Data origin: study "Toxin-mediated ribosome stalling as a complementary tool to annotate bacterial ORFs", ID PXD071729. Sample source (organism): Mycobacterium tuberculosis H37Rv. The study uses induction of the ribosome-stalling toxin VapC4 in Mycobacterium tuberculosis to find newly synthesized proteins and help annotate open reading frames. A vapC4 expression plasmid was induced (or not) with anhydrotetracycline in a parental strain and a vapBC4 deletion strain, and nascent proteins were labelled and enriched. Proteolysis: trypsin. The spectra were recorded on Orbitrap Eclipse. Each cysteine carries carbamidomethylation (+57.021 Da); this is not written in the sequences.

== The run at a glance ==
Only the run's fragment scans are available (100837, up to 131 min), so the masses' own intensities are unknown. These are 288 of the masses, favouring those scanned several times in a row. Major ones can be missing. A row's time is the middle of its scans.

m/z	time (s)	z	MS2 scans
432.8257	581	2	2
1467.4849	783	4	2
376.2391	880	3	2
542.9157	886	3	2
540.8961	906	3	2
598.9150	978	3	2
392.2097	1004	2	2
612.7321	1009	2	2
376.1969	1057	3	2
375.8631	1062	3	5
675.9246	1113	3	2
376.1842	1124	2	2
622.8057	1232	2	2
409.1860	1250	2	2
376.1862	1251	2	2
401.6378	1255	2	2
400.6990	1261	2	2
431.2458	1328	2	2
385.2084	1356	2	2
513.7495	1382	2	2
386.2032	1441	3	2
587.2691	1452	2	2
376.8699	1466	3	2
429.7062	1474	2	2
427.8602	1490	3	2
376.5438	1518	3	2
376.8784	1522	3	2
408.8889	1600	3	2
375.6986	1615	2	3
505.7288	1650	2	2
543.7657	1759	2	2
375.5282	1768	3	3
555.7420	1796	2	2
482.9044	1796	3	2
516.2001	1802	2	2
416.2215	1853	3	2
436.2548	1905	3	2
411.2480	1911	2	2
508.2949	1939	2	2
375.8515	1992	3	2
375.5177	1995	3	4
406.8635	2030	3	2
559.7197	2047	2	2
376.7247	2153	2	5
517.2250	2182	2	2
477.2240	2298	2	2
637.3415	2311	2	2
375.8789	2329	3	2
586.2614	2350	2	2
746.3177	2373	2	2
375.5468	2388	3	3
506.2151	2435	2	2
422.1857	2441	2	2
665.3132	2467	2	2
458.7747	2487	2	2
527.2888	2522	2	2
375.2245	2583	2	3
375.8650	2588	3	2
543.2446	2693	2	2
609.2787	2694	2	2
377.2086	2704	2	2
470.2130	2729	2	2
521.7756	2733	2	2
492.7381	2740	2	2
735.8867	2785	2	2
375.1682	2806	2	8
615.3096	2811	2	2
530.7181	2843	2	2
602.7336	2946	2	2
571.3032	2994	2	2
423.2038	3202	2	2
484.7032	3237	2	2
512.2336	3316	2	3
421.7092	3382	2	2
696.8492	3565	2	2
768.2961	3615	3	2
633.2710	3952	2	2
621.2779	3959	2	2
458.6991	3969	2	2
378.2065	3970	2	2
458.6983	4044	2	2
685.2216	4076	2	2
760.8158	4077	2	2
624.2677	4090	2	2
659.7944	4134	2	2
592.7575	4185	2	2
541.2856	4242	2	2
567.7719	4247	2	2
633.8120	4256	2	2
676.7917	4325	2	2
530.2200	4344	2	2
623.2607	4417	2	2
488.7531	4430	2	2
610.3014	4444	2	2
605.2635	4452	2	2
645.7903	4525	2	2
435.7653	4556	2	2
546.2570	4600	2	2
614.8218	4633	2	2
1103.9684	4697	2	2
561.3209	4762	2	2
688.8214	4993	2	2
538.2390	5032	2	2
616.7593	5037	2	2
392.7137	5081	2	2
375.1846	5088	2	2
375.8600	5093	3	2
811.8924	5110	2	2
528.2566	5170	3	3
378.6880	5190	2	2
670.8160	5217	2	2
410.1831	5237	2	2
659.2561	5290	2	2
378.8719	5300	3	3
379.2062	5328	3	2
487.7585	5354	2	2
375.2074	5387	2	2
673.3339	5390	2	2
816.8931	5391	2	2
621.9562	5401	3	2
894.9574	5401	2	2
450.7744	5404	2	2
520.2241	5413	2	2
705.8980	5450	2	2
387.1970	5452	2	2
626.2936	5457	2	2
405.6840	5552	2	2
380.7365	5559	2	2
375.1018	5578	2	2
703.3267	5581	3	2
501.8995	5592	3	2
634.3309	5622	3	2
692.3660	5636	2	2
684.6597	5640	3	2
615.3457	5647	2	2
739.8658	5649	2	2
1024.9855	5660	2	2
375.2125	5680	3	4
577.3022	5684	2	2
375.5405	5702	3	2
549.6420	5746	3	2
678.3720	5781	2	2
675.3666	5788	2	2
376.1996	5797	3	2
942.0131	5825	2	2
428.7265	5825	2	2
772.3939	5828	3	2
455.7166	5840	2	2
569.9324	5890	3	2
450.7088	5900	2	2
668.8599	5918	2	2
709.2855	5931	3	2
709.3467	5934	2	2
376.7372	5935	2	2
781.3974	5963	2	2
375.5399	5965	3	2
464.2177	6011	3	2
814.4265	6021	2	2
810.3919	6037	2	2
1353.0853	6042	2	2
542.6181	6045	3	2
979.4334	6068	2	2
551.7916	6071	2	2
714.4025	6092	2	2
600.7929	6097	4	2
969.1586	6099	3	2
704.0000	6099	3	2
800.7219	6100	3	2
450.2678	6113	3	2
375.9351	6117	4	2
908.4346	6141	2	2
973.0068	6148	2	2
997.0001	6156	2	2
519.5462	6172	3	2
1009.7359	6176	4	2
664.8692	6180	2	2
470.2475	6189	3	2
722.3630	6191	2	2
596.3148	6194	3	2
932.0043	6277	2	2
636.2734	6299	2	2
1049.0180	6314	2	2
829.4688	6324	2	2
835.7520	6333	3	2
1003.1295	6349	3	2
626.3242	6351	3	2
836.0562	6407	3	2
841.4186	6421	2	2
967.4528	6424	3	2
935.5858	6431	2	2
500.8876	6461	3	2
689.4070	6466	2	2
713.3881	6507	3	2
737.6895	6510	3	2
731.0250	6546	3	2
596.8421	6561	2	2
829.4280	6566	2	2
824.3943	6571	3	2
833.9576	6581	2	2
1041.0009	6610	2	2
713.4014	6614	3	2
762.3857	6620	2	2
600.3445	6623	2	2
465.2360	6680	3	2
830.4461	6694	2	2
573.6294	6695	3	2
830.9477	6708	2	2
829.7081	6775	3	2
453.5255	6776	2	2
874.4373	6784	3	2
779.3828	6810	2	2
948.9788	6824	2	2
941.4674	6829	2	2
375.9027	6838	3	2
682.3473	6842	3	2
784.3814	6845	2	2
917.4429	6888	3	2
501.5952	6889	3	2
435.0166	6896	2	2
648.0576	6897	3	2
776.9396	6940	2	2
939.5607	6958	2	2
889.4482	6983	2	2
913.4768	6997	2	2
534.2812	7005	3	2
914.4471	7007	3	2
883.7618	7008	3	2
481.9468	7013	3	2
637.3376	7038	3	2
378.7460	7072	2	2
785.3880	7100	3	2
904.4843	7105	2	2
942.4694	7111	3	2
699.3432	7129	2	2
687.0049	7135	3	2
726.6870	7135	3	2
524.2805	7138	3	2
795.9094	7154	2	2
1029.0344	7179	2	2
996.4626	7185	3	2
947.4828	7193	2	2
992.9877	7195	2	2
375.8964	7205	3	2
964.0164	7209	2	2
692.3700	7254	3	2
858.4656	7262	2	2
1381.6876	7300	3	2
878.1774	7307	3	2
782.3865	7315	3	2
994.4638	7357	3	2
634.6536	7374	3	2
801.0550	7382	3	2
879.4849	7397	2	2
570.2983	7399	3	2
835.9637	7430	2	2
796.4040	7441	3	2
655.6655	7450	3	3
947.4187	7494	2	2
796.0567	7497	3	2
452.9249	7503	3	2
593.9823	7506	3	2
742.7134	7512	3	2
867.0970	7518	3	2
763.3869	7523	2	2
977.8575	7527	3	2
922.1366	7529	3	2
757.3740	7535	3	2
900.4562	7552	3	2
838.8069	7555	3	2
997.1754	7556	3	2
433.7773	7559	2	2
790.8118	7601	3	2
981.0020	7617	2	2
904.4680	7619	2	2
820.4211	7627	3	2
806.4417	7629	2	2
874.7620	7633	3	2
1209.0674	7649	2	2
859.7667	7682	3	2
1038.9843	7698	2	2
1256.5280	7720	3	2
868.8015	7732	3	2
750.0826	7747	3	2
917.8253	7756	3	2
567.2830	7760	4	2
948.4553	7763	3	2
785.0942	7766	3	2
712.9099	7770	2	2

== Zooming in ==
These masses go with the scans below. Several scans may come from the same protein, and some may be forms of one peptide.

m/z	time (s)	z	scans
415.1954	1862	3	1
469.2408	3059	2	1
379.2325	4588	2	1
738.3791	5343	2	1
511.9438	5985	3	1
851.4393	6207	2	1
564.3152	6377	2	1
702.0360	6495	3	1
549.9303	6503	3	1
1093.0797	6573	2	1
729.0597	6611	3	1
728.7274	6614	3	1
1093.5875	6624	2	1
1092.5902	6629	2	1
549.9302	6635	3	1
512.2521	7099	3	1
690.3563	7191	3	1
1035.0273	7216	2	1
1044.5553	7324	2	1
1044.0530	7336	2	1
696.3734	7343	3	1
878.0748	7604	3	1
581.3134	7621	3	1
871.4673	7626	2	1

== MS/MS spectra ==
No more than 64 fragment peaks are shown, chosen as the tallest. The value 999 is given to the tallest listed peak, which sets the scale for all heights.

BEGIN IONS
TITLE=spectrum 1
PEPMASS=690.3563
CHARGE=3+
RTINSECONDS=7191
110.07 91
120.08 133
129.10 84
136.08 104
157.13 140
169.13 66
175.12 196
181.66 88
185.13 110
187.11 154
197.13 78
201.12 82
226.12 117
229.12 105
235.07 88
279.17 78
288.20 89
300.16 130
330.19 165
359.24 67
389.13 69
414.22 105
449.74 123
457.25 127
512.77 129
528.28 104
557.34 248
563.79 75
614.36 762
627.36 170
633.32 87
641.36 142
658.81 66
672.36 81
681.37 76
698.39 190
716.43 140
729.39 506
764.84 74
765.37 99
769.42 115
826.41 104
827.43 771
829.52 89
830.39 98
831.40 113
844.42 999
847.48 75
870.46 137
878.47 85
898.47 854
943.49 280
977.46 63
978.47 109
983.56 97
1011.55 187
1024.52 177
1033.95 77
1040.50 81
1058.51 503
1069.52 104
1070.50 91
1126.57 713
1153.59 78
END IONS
Match: LREELGEALDVDDGPTALR (very strong)
Protein: 1-deoxy-D-xylulose-5-phosphate synthase (dxs, P9WNS3)
Fragment ions: y8 (844.42); b8 (898.47); b7 (827.43); y6 (614.36); b10 (1126.57); y7 (729.39); y10 (1058.51); y9 (943.49); y5 (557.34); y1 (175.12); b6 (698.39); b9 (1011.55); b5 (641.36); internal AL-28 (157.13); internal ELG (300.16); b8^2+ (449.74); internal AL (185.13); internal LD (229.12); b7^2+ (414.22); b4 (528.28); y8-18 (826.41); a9 (983.56); y2 (288.20); internal LD-28 (201.12); y10-18 (1040.50); y5^2+ (279.17); y11-18 (1153.59); b10^2+ (563.79); y3 (359.24)

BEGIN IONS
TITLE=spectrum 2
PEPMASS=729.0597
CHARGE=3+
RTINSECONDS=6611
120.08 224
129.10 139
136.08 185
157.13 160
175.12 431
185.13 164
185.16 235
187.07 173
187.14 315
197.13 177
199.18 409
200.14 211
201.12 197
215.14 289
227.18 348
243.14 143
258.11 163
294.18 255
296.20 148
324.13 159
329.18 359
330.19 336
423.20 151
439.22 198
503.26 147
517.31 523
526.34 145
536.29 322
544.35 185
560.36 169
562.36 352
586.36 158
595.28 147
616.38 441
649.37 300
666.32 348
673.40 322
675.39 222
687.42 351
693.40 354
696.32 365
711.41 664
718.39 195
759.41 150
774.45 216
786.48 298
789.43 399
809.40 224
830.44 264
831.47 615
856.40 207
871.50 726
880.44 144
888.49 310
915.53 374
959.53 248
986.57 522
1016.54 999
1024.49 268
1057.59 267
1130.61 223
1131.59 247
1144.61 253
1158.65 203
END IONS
Match: LLVTLEDNGVNGGAGSAVSAALR isolated at M+1 (strong)
Protein: 1-deoxy-D-xylulose-5-phosphate synthase (dxs, P9WNS3)
Fragment ions: y12 (1016.54); y9 (831.47); y5 (517.31); y6 (616.38); y1 (175.12); a2 (199.18); internal AVSA (329.18); y7 (687.42); b2 (227.18); y11 (959.53); y13 (1130.61); y8 (774.45)

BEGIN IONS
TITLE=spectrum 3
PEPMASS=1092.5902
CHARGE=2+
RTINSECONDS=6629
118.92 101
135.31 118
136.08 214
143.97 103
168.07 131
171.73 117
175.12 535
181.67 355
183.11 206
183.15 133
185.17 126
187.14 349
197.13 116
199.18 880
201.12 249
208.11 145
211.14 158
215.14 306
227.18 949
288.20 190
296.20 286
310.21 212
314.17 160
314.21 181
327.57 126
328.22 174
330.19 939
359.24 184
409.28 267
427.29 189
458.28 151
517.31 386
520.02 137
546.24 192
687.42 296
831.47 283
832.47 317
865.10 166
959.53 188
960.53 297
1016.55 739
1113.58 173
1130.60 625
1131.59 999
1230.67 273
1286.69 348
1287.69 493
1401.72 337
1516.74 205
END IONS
Match: LLVTLEDNGVNGGAGSAVSAALR (very strong)
Protein: 1-deoxy-D-xylulose-5-phosphate synthase (dxs, P9WNS3)
Fragment ions: b2 (227.18); a2 (199.18); y12 (1016.55); y13 (1130.60); y1 (175.12); y15 M+1 (1287.69); y5 (517.31); internal TL-28 (187.14); y15 (1286.69); internal TL (215.14); y7 (687.42); internal LVT-18 (296.20); y9 (831.47); b4-18 (409.28); internal VT (201.12); internal VT-18 (183.11); y2 (288.20); b4 (427.29); y11 (959.53); y3 (359.24); internal LVT (314.21); y13-17 (1113.58)

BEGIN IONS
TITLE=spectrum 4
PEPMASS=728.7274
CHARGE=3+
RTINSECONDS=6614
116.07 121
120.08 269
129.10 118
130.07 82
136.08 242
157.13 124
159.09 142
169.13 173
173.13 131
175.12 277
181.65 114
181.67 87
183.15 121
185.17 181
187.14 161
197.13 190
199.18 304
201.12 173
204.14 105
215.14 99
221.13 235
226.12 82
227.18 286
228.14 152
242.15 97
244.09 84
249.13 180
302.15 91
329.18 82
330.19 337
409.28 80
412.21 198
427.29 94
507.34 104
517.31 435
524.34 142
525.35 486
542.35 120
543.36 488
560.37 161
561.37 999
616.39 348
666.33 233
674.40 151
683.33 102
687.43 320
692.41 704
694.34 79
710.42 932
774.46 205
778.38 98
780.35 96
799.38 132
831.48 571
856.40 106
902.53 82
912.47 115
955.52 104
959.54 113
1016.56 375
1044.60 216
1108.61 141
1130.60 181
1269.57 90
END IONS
The same neutral mass as scan 3, at another charge and at about the same time. The peaks in common include scan 3's b4, y1, y5, y7, y9, y11, y12 and y13.
Match: LLVTLEDNGVNGGAGSAVSAALR (very strong)
Protein: 1-deoxy-D-xylulose-5-phosphate synthase (dxs, P9WNS3)
Fragment ions: y9 (831.48); y5 (517.31); y12 (1016.56); y6 (616.39); y7 (687.43); a2 (199.18); b2 (227.18); y1 (175.12); y8 (774.46); y13 (1130.60); y11 (959.54); b9 (955.52); b4 (427.29); internal AVSA (329.18); y10 (902.53); b4-18 (409.28)

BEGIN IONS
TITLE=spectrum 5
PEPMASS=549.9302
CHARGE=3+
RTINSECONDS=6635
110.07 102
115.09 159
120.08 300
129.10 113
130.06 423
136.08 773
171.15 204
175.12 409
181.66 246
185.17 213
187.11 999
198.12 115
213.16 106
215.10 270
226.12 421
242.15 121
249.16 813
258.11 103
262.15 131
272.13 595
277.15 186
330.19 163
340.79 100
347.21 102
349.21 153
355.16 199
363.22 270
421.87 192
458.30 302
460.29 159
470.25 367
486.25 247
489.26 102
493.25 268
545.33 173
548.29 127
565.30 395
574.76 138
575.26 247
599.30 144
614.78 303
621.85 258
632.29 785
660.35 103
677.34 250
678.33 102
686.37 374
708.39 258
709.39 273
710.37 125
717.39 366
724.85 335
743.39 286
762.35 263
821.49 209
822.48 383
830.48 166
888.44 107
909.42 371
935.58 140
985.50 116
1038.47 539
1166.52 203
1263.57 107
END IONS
Match: DVGLPQEFYEHASR (very strong)
Protein: 1-deoxy-D-xylulose-5-phosphate synthase (dxs, P9WNS3)
Fragment ions: a2 (187.11); y10^2+ (632.29); imm Y (136.08); b3 (272.13); y8 (1038.47); y1 (175.12); y7 (909.42); y4 (470.25); imm F (120.08); b2 (215.10); y6 (762.35); y9-17^2+ (575.26); y9 (1166.52); internal PQE (355.16); y9-18^2+ (574.76); y2 (262.15); y10 (1263.57); imm H (110.07)

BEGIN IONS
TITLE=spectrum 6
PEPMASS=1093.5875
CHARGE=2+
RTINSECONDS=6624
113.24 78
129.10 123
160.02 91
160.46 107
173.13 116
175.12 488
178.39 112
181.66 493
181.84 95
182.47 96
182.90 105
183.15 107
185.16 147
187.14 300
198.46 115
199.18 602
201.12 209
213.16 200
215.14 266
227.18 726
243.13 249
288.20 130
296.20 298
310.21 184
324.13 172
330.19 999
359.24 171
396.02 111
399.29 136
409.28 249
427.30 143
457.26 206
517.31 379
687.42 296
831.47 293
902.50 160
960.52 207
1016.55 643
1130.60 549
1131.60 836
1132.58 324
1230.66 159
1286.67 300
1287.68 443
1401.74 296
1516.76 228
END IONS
Match: LLVTLEDNGVNGGAGSAVSAALR isolated at M+2 (weak) or LLVTLEDNGVN[+0.9840]GGAGSAVSAALR isolated at M+1 (very weak) or LLVTLEDN[+0.9840]GVNGGAGSAVSAALR isolated at M+1 (very weak)
Protein: 1-deoxy-D-xylulose-5-phosphate synthase (dxs, P9WNS3)
Fragment ions under the best match: y13 M+1 (1131.60); b2 (227.18); y12 (1016.55); a2 (199.18); y13 (1130.60); y1 (175.12); y15 M+1 (1287.68); y5 (517.31); internal TL-28 (187.14); y15 (1286.67); y7 (687.42); y9 (831.47); internal TL (215.14); internal LE (243.13); b4-18 (409.28); internal VT (201.12); internal LV (213.16); y3 (359.24); y10 (902.50); internal LV-28 (185.16); b4 (427.30); y2 (288.20); internal VT-28 (173.13)

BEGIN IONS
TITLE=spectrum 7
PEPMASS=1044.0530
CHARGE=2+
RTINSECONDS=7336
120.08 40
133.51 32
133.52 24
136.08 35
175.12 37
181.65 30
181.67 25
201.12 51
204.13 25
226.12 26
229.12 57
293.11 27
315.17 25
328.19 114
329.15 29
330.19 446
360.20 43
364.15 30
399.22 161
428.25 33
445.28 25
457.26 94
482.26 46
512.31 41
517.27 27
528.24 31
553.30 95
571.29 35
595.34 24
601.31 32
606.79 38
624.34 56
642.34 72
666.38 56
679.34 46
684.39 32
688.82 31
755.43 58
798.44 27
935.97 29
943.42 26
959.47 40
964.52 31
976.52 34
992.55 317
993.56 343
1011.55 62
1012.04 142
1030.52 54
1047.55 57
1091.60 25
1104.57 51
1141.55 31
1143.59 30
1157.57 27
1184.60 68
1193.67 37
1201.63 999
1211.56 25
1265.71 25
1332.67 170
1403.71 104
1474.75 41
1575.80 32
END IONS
Match: DIVAITAAMPGPTGLTAFGQR (very strong)
Protein: 1-deoxy-D-xylulose-5-phosphate synthase (dxs, P9WNS3)
Fragment ions: y12 (1201.63); y13 (1332.67); b4 (399.22); b3 (328.19); y14 (1403.71); y12-17 (1184.60); b8 (755.43); b2 (229.12); y10 (1047.55); b7-18 (666.38); y10-17 (1030.52); a2 (201.12); y11 (1104.57); y3 (360.20); y15 (1474.75); b5 (512.31); imm F (120.08); y1 (175.12); y12^2+ (601.31); y16 (1575.80); b7 (684.39); b6-18 (595.34)
Likely also present: AEQAGAQAEAAAAAYEAAFAATVPPPVIEANR/3 at m/z 1042.86, with b3 (329.15); b6 (528.24); y9 (992.55); b14 (1211.56)

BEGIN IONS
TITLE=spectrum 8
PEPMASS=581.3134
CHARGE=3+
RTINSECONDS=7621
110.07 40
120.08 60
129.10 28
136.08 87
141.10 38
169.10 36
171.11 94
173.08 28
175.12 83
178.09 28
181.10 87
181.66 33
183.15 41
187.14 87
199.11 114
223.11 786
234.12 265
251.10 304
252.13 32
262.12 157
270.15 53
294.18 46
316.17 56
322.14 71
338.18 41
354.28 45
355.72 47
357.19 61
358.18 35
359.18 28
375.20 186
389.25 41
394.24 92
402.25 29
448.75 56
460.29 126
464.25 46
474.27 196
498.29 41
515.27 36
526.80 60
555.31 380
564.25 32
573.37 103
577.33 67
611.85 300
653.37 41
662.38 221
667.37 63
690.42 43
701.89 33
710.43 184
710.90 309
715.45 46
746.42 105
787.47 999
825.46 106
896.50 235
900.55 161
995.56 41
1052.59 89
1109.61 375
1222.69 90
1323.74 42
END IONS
Match: SYAPTIGGVADHLATLR (very strong)
Protein: 1-deoxy-D-xylulose-5-phosphate synthase (dxs, P9WNS3)
Fragment ions: a2 (223.11); y11^2+ (555.31); y11 (1109.61); y14^2+ (710.90); b2 (251.10); y12^2+ (611.85); y8 (896.50); y13^2+ (662.38); y14^3+ (474.27); y6 (710.43); y4 (460.29); internal PT (199.11); y7 (825.46); y15^2+ (746.42); y5 (573.37); internal IG (171.11); y12 (1222.69); y10 (1052.59); internal PT-18 (181.10); imm Y (136.08); y1 (175.12); b3 (322.14); y10^2+ (526.80); y8^2+ (448.75); internal APT (270.15); y6^2+ (355.72); y13 (1323.74); y13-18^2+ (653.37); y9 (995.56); y9^2+ (498.29); y3 (389.25); imm H (110.07); internal AP-28 (141.10); internal AP (169.10); y14-18^2+ (701.89); internal APT-18 (252.13)
Likely also present: NFLPLLTSTR/2 at m/z 581.34, with b2 (262.12); b3 (375.20); y4 (464.25); y5 (577.33); y6 (690.42); y7 (787.47); y8 (900.55)

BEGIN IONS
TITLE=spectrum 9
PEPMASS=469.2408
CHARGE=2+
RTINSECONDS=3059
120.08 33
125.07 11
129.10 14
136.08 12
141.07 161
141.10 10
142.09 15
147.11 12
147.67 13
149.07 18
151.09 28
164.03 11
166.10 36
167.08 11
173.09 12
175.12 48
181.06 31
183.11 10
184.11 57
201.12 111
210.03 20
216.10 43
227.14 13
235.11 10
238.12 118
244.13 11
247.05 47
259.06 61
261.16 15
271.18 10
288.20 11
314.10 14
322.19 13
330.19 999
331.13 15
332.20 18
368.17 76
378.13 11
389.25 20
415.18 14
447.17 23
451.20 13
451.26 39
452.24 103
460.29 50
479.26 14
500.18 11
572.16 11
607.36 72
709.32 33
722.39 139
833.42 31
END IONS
Match: SQDFATLR (very strong)
Protein: 1-deoxy-D-xylulose-5-phosphate synthase (dxs, P9WNS3)
Fragment ions: y6 (722.39); y5 (607.36); y4 (460.29); y1 (175.12); b2 (216.10); imm F (120.08); y7-17 (833.42); y3 (389.25); b3 (331.13); b3-17 (314.10); y2 (288.20); y2-17 (271.18)

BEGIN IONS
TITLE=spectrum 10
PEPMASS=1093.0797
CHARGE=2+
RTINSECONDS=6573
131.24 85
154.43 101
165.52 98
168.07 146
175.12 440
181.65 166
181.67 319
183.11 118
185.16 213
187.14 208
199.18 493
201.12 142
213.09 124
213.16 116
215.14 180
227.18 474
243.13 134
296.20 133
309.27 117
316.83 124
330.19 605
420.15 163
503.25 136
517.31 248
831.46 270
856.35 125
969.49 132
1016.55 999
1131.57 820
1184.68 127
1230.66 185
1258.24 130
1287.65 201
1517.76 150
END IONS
Relative to scan 3, the neutral mass is about 0.98 Da heavier. The peaks in common include that scan's b2, y1, y5, y9 and y12. Moved by the same mass: that scan's y13 to 1131.57, y15 to 1287.65.
Match: LLVTLEDNGVN[+0.9840]GGAGSAVSAALR (strong)
Protein: 1-deoxy-D-xylulose-5-phosphate synthase (dxs, P9WNS3)
Fragment ions: y12 (1016.55); y13 (1131.57); a2 (199.18); b2 (227.18); y1 (175.12); y9 (831.46); y5 (517.31); internal LV-28 (185.16); internal TL-28 (187.14); y15 (1287.65); y14 (1230.66); internal TL (215.14); internal VT (201.12); internal LE (243.13); internal VT-18 (183.11); internal LV (213.16)

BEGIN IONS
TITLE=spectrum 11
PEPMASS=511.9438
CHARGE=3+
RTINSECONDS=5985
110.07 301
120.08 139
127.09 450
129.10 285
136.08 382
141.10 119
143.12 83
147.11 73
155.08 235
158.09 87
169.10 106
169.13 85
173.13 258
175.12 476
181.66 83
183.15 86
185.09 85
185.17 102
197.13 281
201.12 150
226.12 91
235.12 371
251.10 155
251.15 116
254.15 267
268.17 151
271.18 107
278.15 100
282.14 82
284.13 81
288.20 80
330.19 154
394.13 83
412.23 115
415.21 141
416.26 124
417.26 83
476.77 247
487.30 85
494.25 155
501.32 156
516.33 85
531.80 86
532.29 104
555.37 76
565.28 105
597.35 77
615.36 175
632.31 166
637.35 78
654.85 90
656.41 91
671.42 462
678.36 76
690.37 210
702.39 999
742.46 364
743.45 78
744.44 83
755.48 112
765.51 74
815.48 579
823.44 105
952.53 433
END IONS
Match: GPADLQHLSQAQLR (very strong)
Protein: 1-deoxy-D-xylulose-5-phosphate synthase (dxs, P9WNS3)
Fragment ions: y6 (702.39); y7 (815.48); y1 (175.12); a2 (127.09); y8 (952.53); imm H (110.07); internal LS-28 (173.13); y8^2+ (476.77); b2 (155.08); y12^2+ (690.37); y5 (615.36); internal LS (201.12); y3 (416.26); internal PA-28 (141.10); internal HL (251.15); y2-17 (271.18); internal PA (169.10); y9-17^2+ (532.29); b3 (226.12); y11^2+ (654.85); y1-17 (158.09); y9-18^2+ (531.80); y4 (487.30); internal PAD (284.13); y2 (288.20); y10^2+ (597.35)

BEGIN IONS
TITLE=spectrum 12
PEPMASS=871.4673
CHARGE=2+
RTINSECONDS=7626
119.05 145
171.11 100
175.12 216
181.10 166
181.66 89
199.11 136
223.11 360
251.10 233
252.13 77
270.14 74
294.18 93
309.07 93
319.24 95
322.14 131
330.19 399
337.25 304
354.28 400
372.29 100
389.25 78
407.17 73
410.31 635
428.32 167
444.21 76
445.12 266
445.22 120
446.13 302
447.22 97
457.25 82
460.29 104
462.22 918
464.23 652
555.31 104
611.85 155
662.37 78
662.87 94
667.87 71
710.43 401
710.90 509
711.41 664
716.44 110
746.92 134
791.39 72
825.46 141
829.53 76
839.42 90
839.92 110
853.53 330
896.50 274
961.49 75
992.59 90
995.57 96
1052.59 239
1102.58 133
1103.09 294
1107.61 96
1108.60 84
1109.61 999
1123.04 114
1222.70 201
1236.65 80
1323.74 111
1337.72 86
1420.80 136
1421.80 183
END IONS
The same neutral mass as scan 8, in a different charge state and at about the same time. The peaks in common include that scan's y10, y11, y11^2+, y12, y12^2+, y13, y13^2+ and y14^2+.
Match: SYAPTIGGVADHLATLR (very strong)
Protein: 1-deoxy-D-xylulose-5-phosphate synthase (dxs, P9WNS3)
Fragment ions: y11 (1109.61); y14^2+ M+1 (711.41); y14^2+ (710.90); y6 (710.43); a2 (223.11); y8 (896.50); y10 (1052.59); b2 (251.10); y1 (175.12); y12 (1222.70); y14 M+1 (1421.80); y12^2+ (611.85); y7 (825.46); y14 (1420.80); b3 (322.14); y13 (1323.74); y4 (460.29); y11^2+ (555.31); y9 (995.57); y13^2+ M+1 (662.87); y3 (389.25); y13^2+ (662.37); internal APT-18 (252.13); internal APT (270.14)

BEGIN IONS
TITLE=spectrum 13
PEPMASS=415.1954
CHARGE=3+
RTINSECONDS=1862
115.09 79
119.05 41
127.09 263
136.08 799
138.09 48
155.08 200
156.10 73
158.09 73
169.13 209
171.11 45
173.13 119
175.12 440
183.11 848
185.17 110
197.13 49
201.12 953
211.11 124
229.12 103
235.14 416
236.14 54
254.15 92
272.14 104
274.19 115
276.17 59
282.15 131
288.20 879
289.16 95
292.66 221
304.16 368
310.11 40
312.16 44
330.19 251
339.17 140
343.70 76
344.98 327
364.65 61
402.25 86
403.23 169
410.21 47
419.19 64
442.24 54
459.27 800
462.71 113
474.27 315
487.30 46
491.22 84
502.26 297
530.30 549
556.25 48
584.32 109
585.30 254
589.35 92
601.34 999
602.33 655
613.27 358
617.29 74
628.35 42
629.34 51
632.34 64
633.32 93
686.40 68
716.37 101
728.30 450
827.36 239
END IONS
Match: YVGPVDGHDER (very strong)
Protein: 1-deoxy-D-xylulose-5-phosphate synthase (dxs, P9WNS3)
Fragment ions: imm Y (136.08); y6 (728.30); y1 (175.12); a2 (235.14); y2 (304.16); y5 (613.27); y7 (827.36); y8^2+ (462.71); internal VGP (254.15); y9^2+ (491.22); y1-17 (158.09); y3 (419.19); y6^2+ (364.65); y4 (556.25); internal PVD (312.16); internal DGH (310.11)

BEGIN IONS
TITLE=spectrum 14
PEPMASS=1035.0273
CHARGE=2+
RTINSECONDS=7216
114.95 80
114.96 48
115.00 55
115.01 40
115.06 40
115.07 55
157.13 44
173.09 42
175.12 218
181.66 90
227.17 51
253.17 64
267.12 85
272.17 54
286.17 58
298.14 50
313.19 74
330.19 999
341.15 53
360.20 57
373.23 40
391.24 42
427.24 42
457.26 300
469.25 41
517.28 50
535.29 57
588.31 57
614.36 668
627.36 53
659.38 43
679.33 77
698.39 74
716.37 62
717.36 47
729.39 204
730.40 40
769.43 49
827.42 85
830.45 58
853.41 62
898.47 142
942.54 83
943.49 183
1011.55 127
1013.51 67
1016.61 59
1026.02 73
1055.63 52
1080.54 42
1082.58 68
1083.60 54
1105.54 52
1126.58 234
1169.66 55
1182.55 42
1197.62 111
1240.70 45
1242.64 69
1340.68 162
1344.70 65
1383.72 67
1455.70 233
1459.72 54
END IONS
The same neutral mass as scan 1, in a different charge state and at about the same time. The peaks in common include that scan's b7, b8, b9, b10, y1, y6, y7 and y9.
Match: LREELGEALDVDDGPTALR (strong)
Protein: 1-deoxy-D-xylulose-5-phosphate synthase (dxs, P9WNS3)
Fragment ions: y6 (614.36); b10 (1126.58); b13 (1455.70); y1 (175.12); y7 (729.39); y9 (943.49); b12 (1340.68); b8 (898.47); b9 (1011.55); b7 (827.42); b6 (698.39); precursor-18^2+ (1026.02); y12 (1242.64); b2-17 (253.17)
Likely also present: MYDSLDFDALEAAGIANPR/2 at m/z 1034.98, with y2 (272.17); y4 (457.26); y6 (627.36); y8 (769.43); y12 (1197.62); y13 (1344.70); y14 (1459.72)

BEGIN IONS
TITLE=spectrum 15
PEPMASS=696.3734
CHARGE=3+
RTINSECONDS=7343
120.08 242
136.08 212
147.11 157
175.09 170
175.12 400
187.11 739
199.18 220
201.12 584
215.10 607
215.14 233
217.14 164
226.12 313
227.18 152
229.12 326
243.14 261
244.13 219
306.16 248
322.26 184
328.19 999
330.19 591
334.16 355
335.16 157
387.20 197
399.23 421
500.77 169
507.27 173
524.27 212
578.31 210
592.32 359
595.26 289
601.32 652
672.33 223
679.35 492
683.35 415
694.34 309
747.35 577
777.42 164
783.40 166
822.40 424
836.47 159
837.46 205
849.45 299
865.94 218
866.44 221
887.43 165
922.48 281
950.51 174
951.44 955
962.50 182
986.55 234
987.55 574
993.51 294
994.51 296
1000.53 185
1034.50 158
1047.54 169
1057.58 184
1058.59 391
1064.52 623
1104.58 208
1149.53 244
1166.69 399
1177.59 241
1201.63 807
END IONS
Same neutral mass as scan 7, at another charge and at about the same time. Recurring here: that scan's b2, b3, b4, y1, y10, y11, y12 and y12^2+.
Match: DIVAITAAMPGPTGLTAFGQR (very strong)
Protein: 1-deoxy-D-xylulose-5-phosphate synthase (dxs, P9WNS3)
Fragment ions: b3 (328.19); y12 (1201.63); y12^2+ (601.32); a2 (201.12); y6 (679.35); b4 (399.23); y1 (175.12); y12-18^2+ (592.32); b2 (229.12); internal TAA-18 (226.12); y8 (849.45); imm F (120.08); y20^2+ (986.55); internal TAA (244.13); y10^2+ (524.27); y5 (578.31); y11 (1104.58); y9 (950.51); y4 (507.27); y10 (1047.54)

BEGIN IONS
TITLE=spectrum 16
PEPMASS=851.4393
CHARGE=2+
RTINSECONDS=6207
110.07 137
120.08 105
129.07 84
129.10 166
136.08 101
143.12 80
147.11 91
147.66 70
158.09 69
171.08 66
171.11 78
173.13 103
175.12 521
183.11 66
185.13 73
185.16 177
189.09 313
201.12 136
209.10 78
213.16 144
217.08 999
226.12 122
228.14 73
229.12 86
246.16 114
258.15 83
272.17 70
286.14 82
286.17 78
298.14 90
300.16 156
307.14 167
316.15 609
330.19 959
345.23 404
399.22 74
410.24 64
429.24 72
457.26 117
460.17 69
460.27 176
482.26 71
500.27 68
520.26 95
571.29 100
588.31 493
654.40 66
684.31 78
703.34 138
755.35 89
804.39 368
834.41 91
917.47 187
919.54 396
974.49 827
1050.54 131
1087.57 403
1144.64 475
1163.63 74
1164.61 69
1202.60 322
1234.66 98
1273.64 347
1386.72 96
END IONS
Match: SEVLADLGLTDQDVAR (very strong)
Protein: 1-deoxy-D-xylulose-5-phosphate synthase (dxs, P9WNS3)
Fragment ions: b2 (217.08); y9 (974.49); b3 (316.15); y1 (175.12); y5 (588.31); y3 (345.23); y10 (1087.57); y7 (804.39); y12 (1273.64); y11 (1202.60); a2 (189.09); y8 (917.47); internal VL-28 (185.16); internal LAD (300.16); internal VL (213.16); y6 (703.34); internal EV-28 (201.12); y2 (246.16); y5-17 (571.29); y13 (1386.72); b3-18 (298.14); internal EV (229.12); internal DLG (286.14); internal LG-28 (143.12); internal LG (171.11); internal VLAD (399.22); internal LA (185.13); b4 (429.24); b5-18 (482.26); y1-17 (158.09); internal TDQD (460.17); b5 (500.27)
Likely also present: GAEAFHAALNTVNVCK/2 at m/z 851.42, with b2 (129.07); y1 (147.11); y2 (307.14); y4 (520.26); b7 (684.31); b8 (755.35); y7 (834.41)

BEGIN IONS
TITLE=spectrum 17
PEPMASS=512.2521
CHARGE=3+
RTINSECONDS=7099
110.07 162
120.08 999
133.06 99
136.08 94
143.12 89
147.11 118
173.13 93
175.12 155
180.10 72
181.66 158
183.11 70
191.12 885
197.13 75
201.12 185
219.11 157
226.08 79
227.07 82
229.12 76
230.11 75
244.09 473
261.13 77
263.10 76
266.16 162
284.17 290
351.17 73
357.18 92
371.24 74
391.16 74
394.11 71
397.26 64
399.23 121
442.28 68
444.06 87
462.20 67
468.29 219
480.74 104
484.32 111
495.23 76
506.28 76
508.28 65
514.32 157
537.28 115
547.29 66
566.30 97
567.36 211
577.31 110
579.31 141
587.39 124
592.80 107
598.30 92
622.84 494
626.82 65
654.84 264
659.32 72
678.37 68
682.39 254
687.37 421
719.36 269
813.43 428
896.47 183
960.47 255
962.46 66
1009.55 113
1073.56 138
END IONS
Match: AFDQIM[+15.9949]MDVALHK (very strong)
Protein: 1-deoxy-D-xylulose-5-phosphate synthase (dxs, P9WNS3)
Fragment ions: imm F (120.08); a2 (191.12); internal DQ (244.09); y7 (813.43); y2 (284.17); y8 (960.47); y6 (682.39); y4 (468.29); y5 (567.36); y8-64 (896.47); imm H (110.07); y2-18 (266.16); b2 (219.11); y9 (1073.56); y1 (147.11); y9^2+ (537.28); y9-64 (1009.55); y10-17^2+ (592.80); y8^2+ (480.74); internal DQI (357.18); internal IM[+15.9949] (261.13); internal FD (263.10); internal FDQ (391.16); internal M[+15.9949]MD (394.11); b4 (462.20); y3 (397.26)

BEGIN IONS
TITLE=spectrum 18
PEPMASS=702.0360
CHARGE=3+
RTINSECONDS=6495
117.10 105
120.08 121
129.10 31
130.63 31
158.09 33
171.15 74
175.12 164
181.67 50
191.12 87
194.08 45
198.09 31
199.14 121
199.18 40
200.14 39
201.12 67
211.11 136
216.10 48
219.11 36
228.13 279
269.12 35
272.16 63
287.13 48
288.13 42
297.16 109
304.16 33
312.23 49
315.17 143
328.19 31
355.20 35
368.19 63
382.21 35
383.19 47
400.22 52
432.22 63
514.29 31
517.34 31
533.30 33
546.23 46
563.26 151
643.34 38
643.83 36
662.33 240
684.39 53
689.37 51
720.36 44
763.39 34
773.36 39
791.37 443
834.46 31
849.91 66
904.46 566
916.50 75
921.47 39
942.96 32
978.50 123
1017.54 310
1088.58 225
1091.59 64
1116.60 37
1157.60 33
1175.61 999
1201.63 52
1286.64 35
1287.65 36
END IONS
Match: unknown

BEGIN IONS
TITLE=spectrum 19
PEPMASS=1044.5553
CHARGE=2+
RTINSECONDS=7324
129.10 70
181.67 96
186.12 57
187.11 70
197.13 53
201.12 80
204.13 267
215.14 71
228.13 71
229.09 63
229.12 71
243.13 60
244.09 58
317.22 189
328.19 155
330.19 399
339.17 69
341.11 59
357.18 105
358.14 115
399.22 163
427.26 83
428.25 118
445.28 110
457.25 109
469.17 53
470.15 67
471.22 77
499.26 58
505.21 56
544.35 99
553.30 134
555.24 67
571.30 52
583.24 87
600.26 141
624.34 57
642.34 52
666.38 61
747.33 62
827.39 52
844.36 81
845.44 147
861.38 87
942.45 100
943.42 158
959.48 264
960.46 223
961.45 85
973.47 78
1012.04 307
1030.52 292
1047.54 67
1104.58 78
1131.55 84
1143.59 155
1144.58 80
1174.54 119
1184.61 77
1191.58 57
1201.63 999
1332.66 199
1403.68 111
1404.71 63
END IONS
Match: DIVAITAAMPGPTGLTAFGQR isolated at M+1 (strong)
Protein: 1-deoxy-D-xylulose-5-phosphate synthase (dxs, P9WNS3)
Fragment ions: y12 (1201.63); y13 (1332.66); b4 (399.22); b3 (328.19); a2 (201.12); y11 (1104.58); y12-17 (1184.61); b2 (229.12); b7-18 (666.38)

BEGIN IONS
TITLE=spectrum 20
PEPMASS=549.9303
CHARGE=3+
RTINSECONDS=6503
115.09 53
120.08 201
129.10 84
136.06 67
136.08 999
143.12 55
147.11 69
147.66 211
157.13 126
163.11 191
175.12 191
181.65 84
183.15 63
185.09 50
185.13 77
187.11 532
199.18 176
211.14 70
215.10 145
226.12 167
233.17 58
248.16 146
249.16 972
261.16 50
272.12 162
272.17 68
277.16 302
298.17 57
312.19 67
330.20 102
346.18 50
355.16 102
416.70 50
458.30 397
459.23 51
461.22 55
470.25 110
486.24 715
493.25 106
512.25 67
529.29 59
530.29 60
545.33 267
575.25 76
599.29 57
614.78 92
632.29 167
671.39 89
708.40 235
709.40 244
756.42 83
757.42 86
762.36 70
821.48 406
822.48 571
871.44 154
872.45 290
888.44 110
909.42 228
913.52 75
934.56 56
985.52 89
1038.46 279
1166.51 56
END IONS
The same precursor as scan 5, but 2 min earlier. Recurring here: that scan's b3, y1, y4, y6, y7, y8, y9 and y10^2+.
Match: DVGLPQEFYEHASR (very strong)
Protein: 1-deoxy-D-xylulose-5-phosphate synthase (dxs, P9WNS3)
Fragment ions: imm Y (136.08); a2 (187.11); y8 (1038.46); y7 (909.42); imm F (120.08); y1 (175.12); y10^2+ (632.29); b3 (272.12); b2 (215.10); y4 (470.25); internal PQE (355.16); y9-17^2+ (575.25); y6 (762.36); y5 (599.29); y9 (1166.51)
Likely also present: YLLYSPLTK/2 at m/z 549.32, with y1 (147.11); y2 (248.16); b2 (277.16); y4 (458.30); y5 (545.33); y6 (708.40); y7 (821.48); y8 (934.56)

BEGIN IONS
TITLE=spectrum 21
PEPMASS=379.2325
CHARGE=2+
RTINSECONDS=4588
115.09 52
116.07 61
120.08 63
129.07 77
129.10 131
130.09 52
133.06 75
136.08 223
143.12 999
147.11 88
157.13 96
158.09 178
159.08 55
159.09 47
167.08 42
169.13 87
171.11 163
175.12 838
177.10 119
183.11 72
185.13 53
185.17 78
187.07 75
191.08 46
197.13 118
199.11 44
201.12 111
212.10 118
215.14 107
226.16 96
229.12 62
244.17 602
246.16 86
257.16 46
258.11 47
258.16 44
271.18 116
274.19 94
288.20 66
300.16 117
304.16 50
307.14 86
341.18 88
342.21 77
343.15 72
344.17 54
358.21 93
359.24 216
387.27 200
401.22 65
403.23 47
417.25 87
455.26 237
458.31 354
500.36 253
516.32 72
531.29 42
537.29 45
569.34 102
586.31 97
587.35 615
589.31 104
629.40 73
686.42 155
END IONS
Match: AVEVALR (very strong)
Protein: 1-deoxy-D-xylulose-5-phosphate synthase (dxs, P9WNS3)
Fragment ions: a2 (143.12); y1 (175.12); y5 (587.35); y4 (458.31); y3 (359.24); y1-17 (158.09); b2 (171.11); y6 (686.42); b3 (300.16); y2-17 (271.18); internal VE-28 (201.12); y5-18 (569.34); internal AL-28 (157.13); y3-17 (342.21); y2 (288.20); internal VE (229.12); internal AL (185.13)

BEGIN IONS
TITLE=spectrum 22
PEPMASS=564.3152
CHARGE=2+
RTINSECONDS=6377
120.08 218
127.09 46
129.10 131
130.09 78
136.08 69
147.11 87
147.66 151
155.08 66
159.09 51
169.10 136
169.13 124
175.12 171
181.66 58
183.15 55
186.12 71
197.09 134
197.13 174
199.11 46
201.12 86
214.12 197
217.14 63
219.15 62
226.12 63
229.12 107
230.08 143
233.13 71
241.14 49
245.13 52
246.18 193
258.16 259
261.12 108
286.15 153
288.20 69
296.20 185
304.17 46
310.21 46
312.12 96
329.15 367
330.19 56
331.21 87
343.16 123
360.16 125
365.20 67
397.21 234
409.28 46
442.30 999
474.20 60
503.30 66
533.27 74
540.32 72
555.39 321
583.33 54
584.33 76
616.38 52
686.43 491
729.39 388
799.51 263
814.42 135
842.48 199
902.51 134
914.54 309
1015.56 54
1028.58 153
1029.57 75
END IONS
Match: WVLPVSDGVR (very strong)
Protein: 1-deoxy-D-xylulose-5-phosphate synthase (dxs, P9WNS3)
Fragment ions: y7 (729.39); a2 (258.16); y8 (842.48); y1 (175.12); b2 (286.15); y3 (331.21); y5 (533.27); y7^2+ (365.20); imm W (159.09)
Likely also present: VNDLMLPVVK/2 at m/z 564.33, with y1 (147.11); b2 (214.12); y2 (246.18); b3 (329.15); y4 (442.30); y5 (555.39); y6 (686.43); y7 (799.51); y8 (914.54); y9 (1028.58)

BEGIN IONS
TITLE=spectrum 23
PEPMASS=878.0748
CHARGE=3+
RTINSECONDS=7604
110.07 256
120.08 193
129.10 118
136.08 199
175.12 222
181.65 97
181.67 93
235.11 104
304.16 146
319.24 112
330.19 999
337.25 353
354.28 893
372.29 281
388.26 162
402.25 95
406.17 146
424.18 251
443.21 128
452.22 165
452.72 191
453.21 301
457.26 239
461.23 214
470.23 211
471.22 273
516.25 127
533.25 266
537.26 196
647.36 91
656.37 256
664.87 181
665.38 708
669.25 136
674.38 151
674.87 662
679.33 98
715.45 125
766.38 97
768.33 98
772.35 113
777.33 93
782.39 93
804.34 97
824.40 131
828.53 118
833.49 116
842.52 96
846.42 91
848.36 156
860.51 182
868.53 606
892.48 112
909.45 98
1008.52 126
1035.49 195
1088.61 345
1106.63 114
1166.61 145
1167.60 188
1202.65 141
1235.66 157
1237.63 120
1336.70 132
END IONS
Match: AESEHDWVESSHASAALSYADGLAK isolated at M+1 (moderate)
Protein: 1-deoxy-D-xylulose-5-phosphate synthase (dxs, P9WNS3), if the peptide is right
Fragment ions: imm H (110.07); imm Y (136.08); y4 (388.26); y12 (1166.61); b6 (669.25); y8 (824.40); y10 (1008.52); y13 (1237.63); y1-18 (129.10); y14-17^2+ (679.33); y16-17^2+ (766.38)

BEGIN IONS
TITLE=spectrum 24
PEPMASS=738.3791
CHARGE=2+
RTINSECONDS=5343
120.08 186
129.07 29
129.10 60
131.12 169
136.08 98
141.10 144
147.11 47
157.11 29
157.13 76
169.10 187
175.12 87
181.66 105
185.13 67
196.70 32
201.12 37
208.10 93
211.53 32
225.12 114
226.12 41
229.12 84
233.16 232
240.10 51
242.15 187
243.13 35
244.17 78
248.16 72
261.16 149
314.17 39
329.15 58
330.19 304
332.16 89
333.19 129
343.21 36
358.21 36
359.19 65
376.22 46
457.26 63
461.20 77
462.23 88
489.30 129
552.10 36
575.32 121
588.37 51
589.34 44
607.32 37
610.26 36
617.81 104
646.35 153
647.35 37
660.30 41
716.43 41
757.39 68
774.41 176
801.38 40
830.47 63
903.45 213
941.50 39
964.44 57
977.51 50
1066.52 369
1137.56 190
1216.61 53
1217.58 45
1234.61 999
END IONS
Match: LQPAYEQALETGR (very strong)
Protein: 1-deoxy-D-xylulose-5-phosphate synthase (dxs, P9WNS3)
Fragment ions: y11 (1234.61); y9 (1066.52); y8 (903.45); y10 (1137.56); internal PA (169.10); b2 (242.15); y7 (774.41); y6 (646.35); internal PA-28 (141.10); y3 (333.19); y5 (575.32); b2-17 (225.12); y11^2+ (617.81); imm Y (136.08); internal PAY (332.16); y4 (462.23); y1 (175.12); internal PAYE (461.20); internal AL-28 (157.13); y7-17 (757.39); internal AL (185.13); internal EQA (329.15); y11-17 (1217.58); internal QP (226.12); internal PAYEQA (660.30); internal ALE (314.17); internal LE (243.13); y1-18 (157.11)
Likely also present: FLEQQNQVLQTK/2 at m/z 738.40, with y1 (147.11); y2 (248.16); b2 (261.16); y4 (489.30); y5 (588.37); y6 (716.43); y7 (830.47)

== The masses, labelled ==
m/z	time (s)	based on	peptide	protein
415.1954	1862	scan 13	YVGPVDGHDER	dxs
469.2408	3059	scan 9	SQDFATLR	dxs
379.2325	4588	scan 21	AVEVALR	dxs
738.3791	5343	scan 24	LQPAYEQALETGR	dxs
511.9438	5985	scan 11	GPADLQHLSQAQLR	dxs
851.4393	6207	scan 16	SEVLADLGLTDQDVAR	dxs
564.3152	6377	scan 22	WVLPVSDGVR	dxs
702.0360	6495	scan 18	unassigned	-
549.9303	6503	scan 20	DVGLPQEFYEHASR	dxs
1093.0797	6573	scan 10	LLVTLEDNGVN[+0.9840]GGAGSAVSAALR	dxs
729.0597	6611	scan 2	LLVTLEDNGVNGGAGSAVSAALR isolated at M+1	dxs
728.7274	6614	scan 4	LLVTLEDNGVNGGAGSAVSAALR	dxs
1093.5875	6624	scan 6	LLVTLEDNGVNGGAGSAVSAALR isolated at M+2 (uncertain)	dxs
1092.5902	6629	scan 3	LLVTLEDNGVNGGAGSAVSAALR	dxs
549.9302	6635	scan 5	DVGLPQEFYEHASR	dxs
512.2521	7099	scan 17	AFDQIM[+15.9949]MDVALHK	dxs
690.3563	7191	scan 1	LREELGEALDVDDGPTALR	dxs
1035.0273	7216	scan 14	LREELGEALDVDDGPTALR	dxs
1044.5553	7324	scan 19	DIVAITAAMPGPTGLTAFGQR isolated at M+1	dxs
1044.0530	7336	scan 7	DIVAITAAMPGPTGLTAFGQR	dxs
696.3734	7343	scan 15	DIVAITAAMPGPTGLTAFGQR	dxs
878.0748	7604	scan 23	AESEHDWVESSHASAALSYADGLAK isolated at M+1 (uncertain)	dxs, if the peptide is right
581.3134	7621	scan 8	SYAPTIGGVADHLATLR	dxs
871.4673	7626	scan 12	SYAPTIGGVADHLATLR	dxs

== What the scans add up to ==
- Scans 1, 2, 3, 4, 5, 6, 7, 8, 9, 10, 11, 12, 13, 14, 15, 16, 17, 19, 20, 21, 22 and 24: 13 peptides of 1-deoxy-D-xylulose-5-phosphate synthase (dxs, P9WNS3). These scans cover residues 7-20, 83-90, 176-205, 246-263, 333-353, 394-406, 452-470, 536-545, 553-575 and 585-614 of its 638 residues. Scan 23 may belong here too.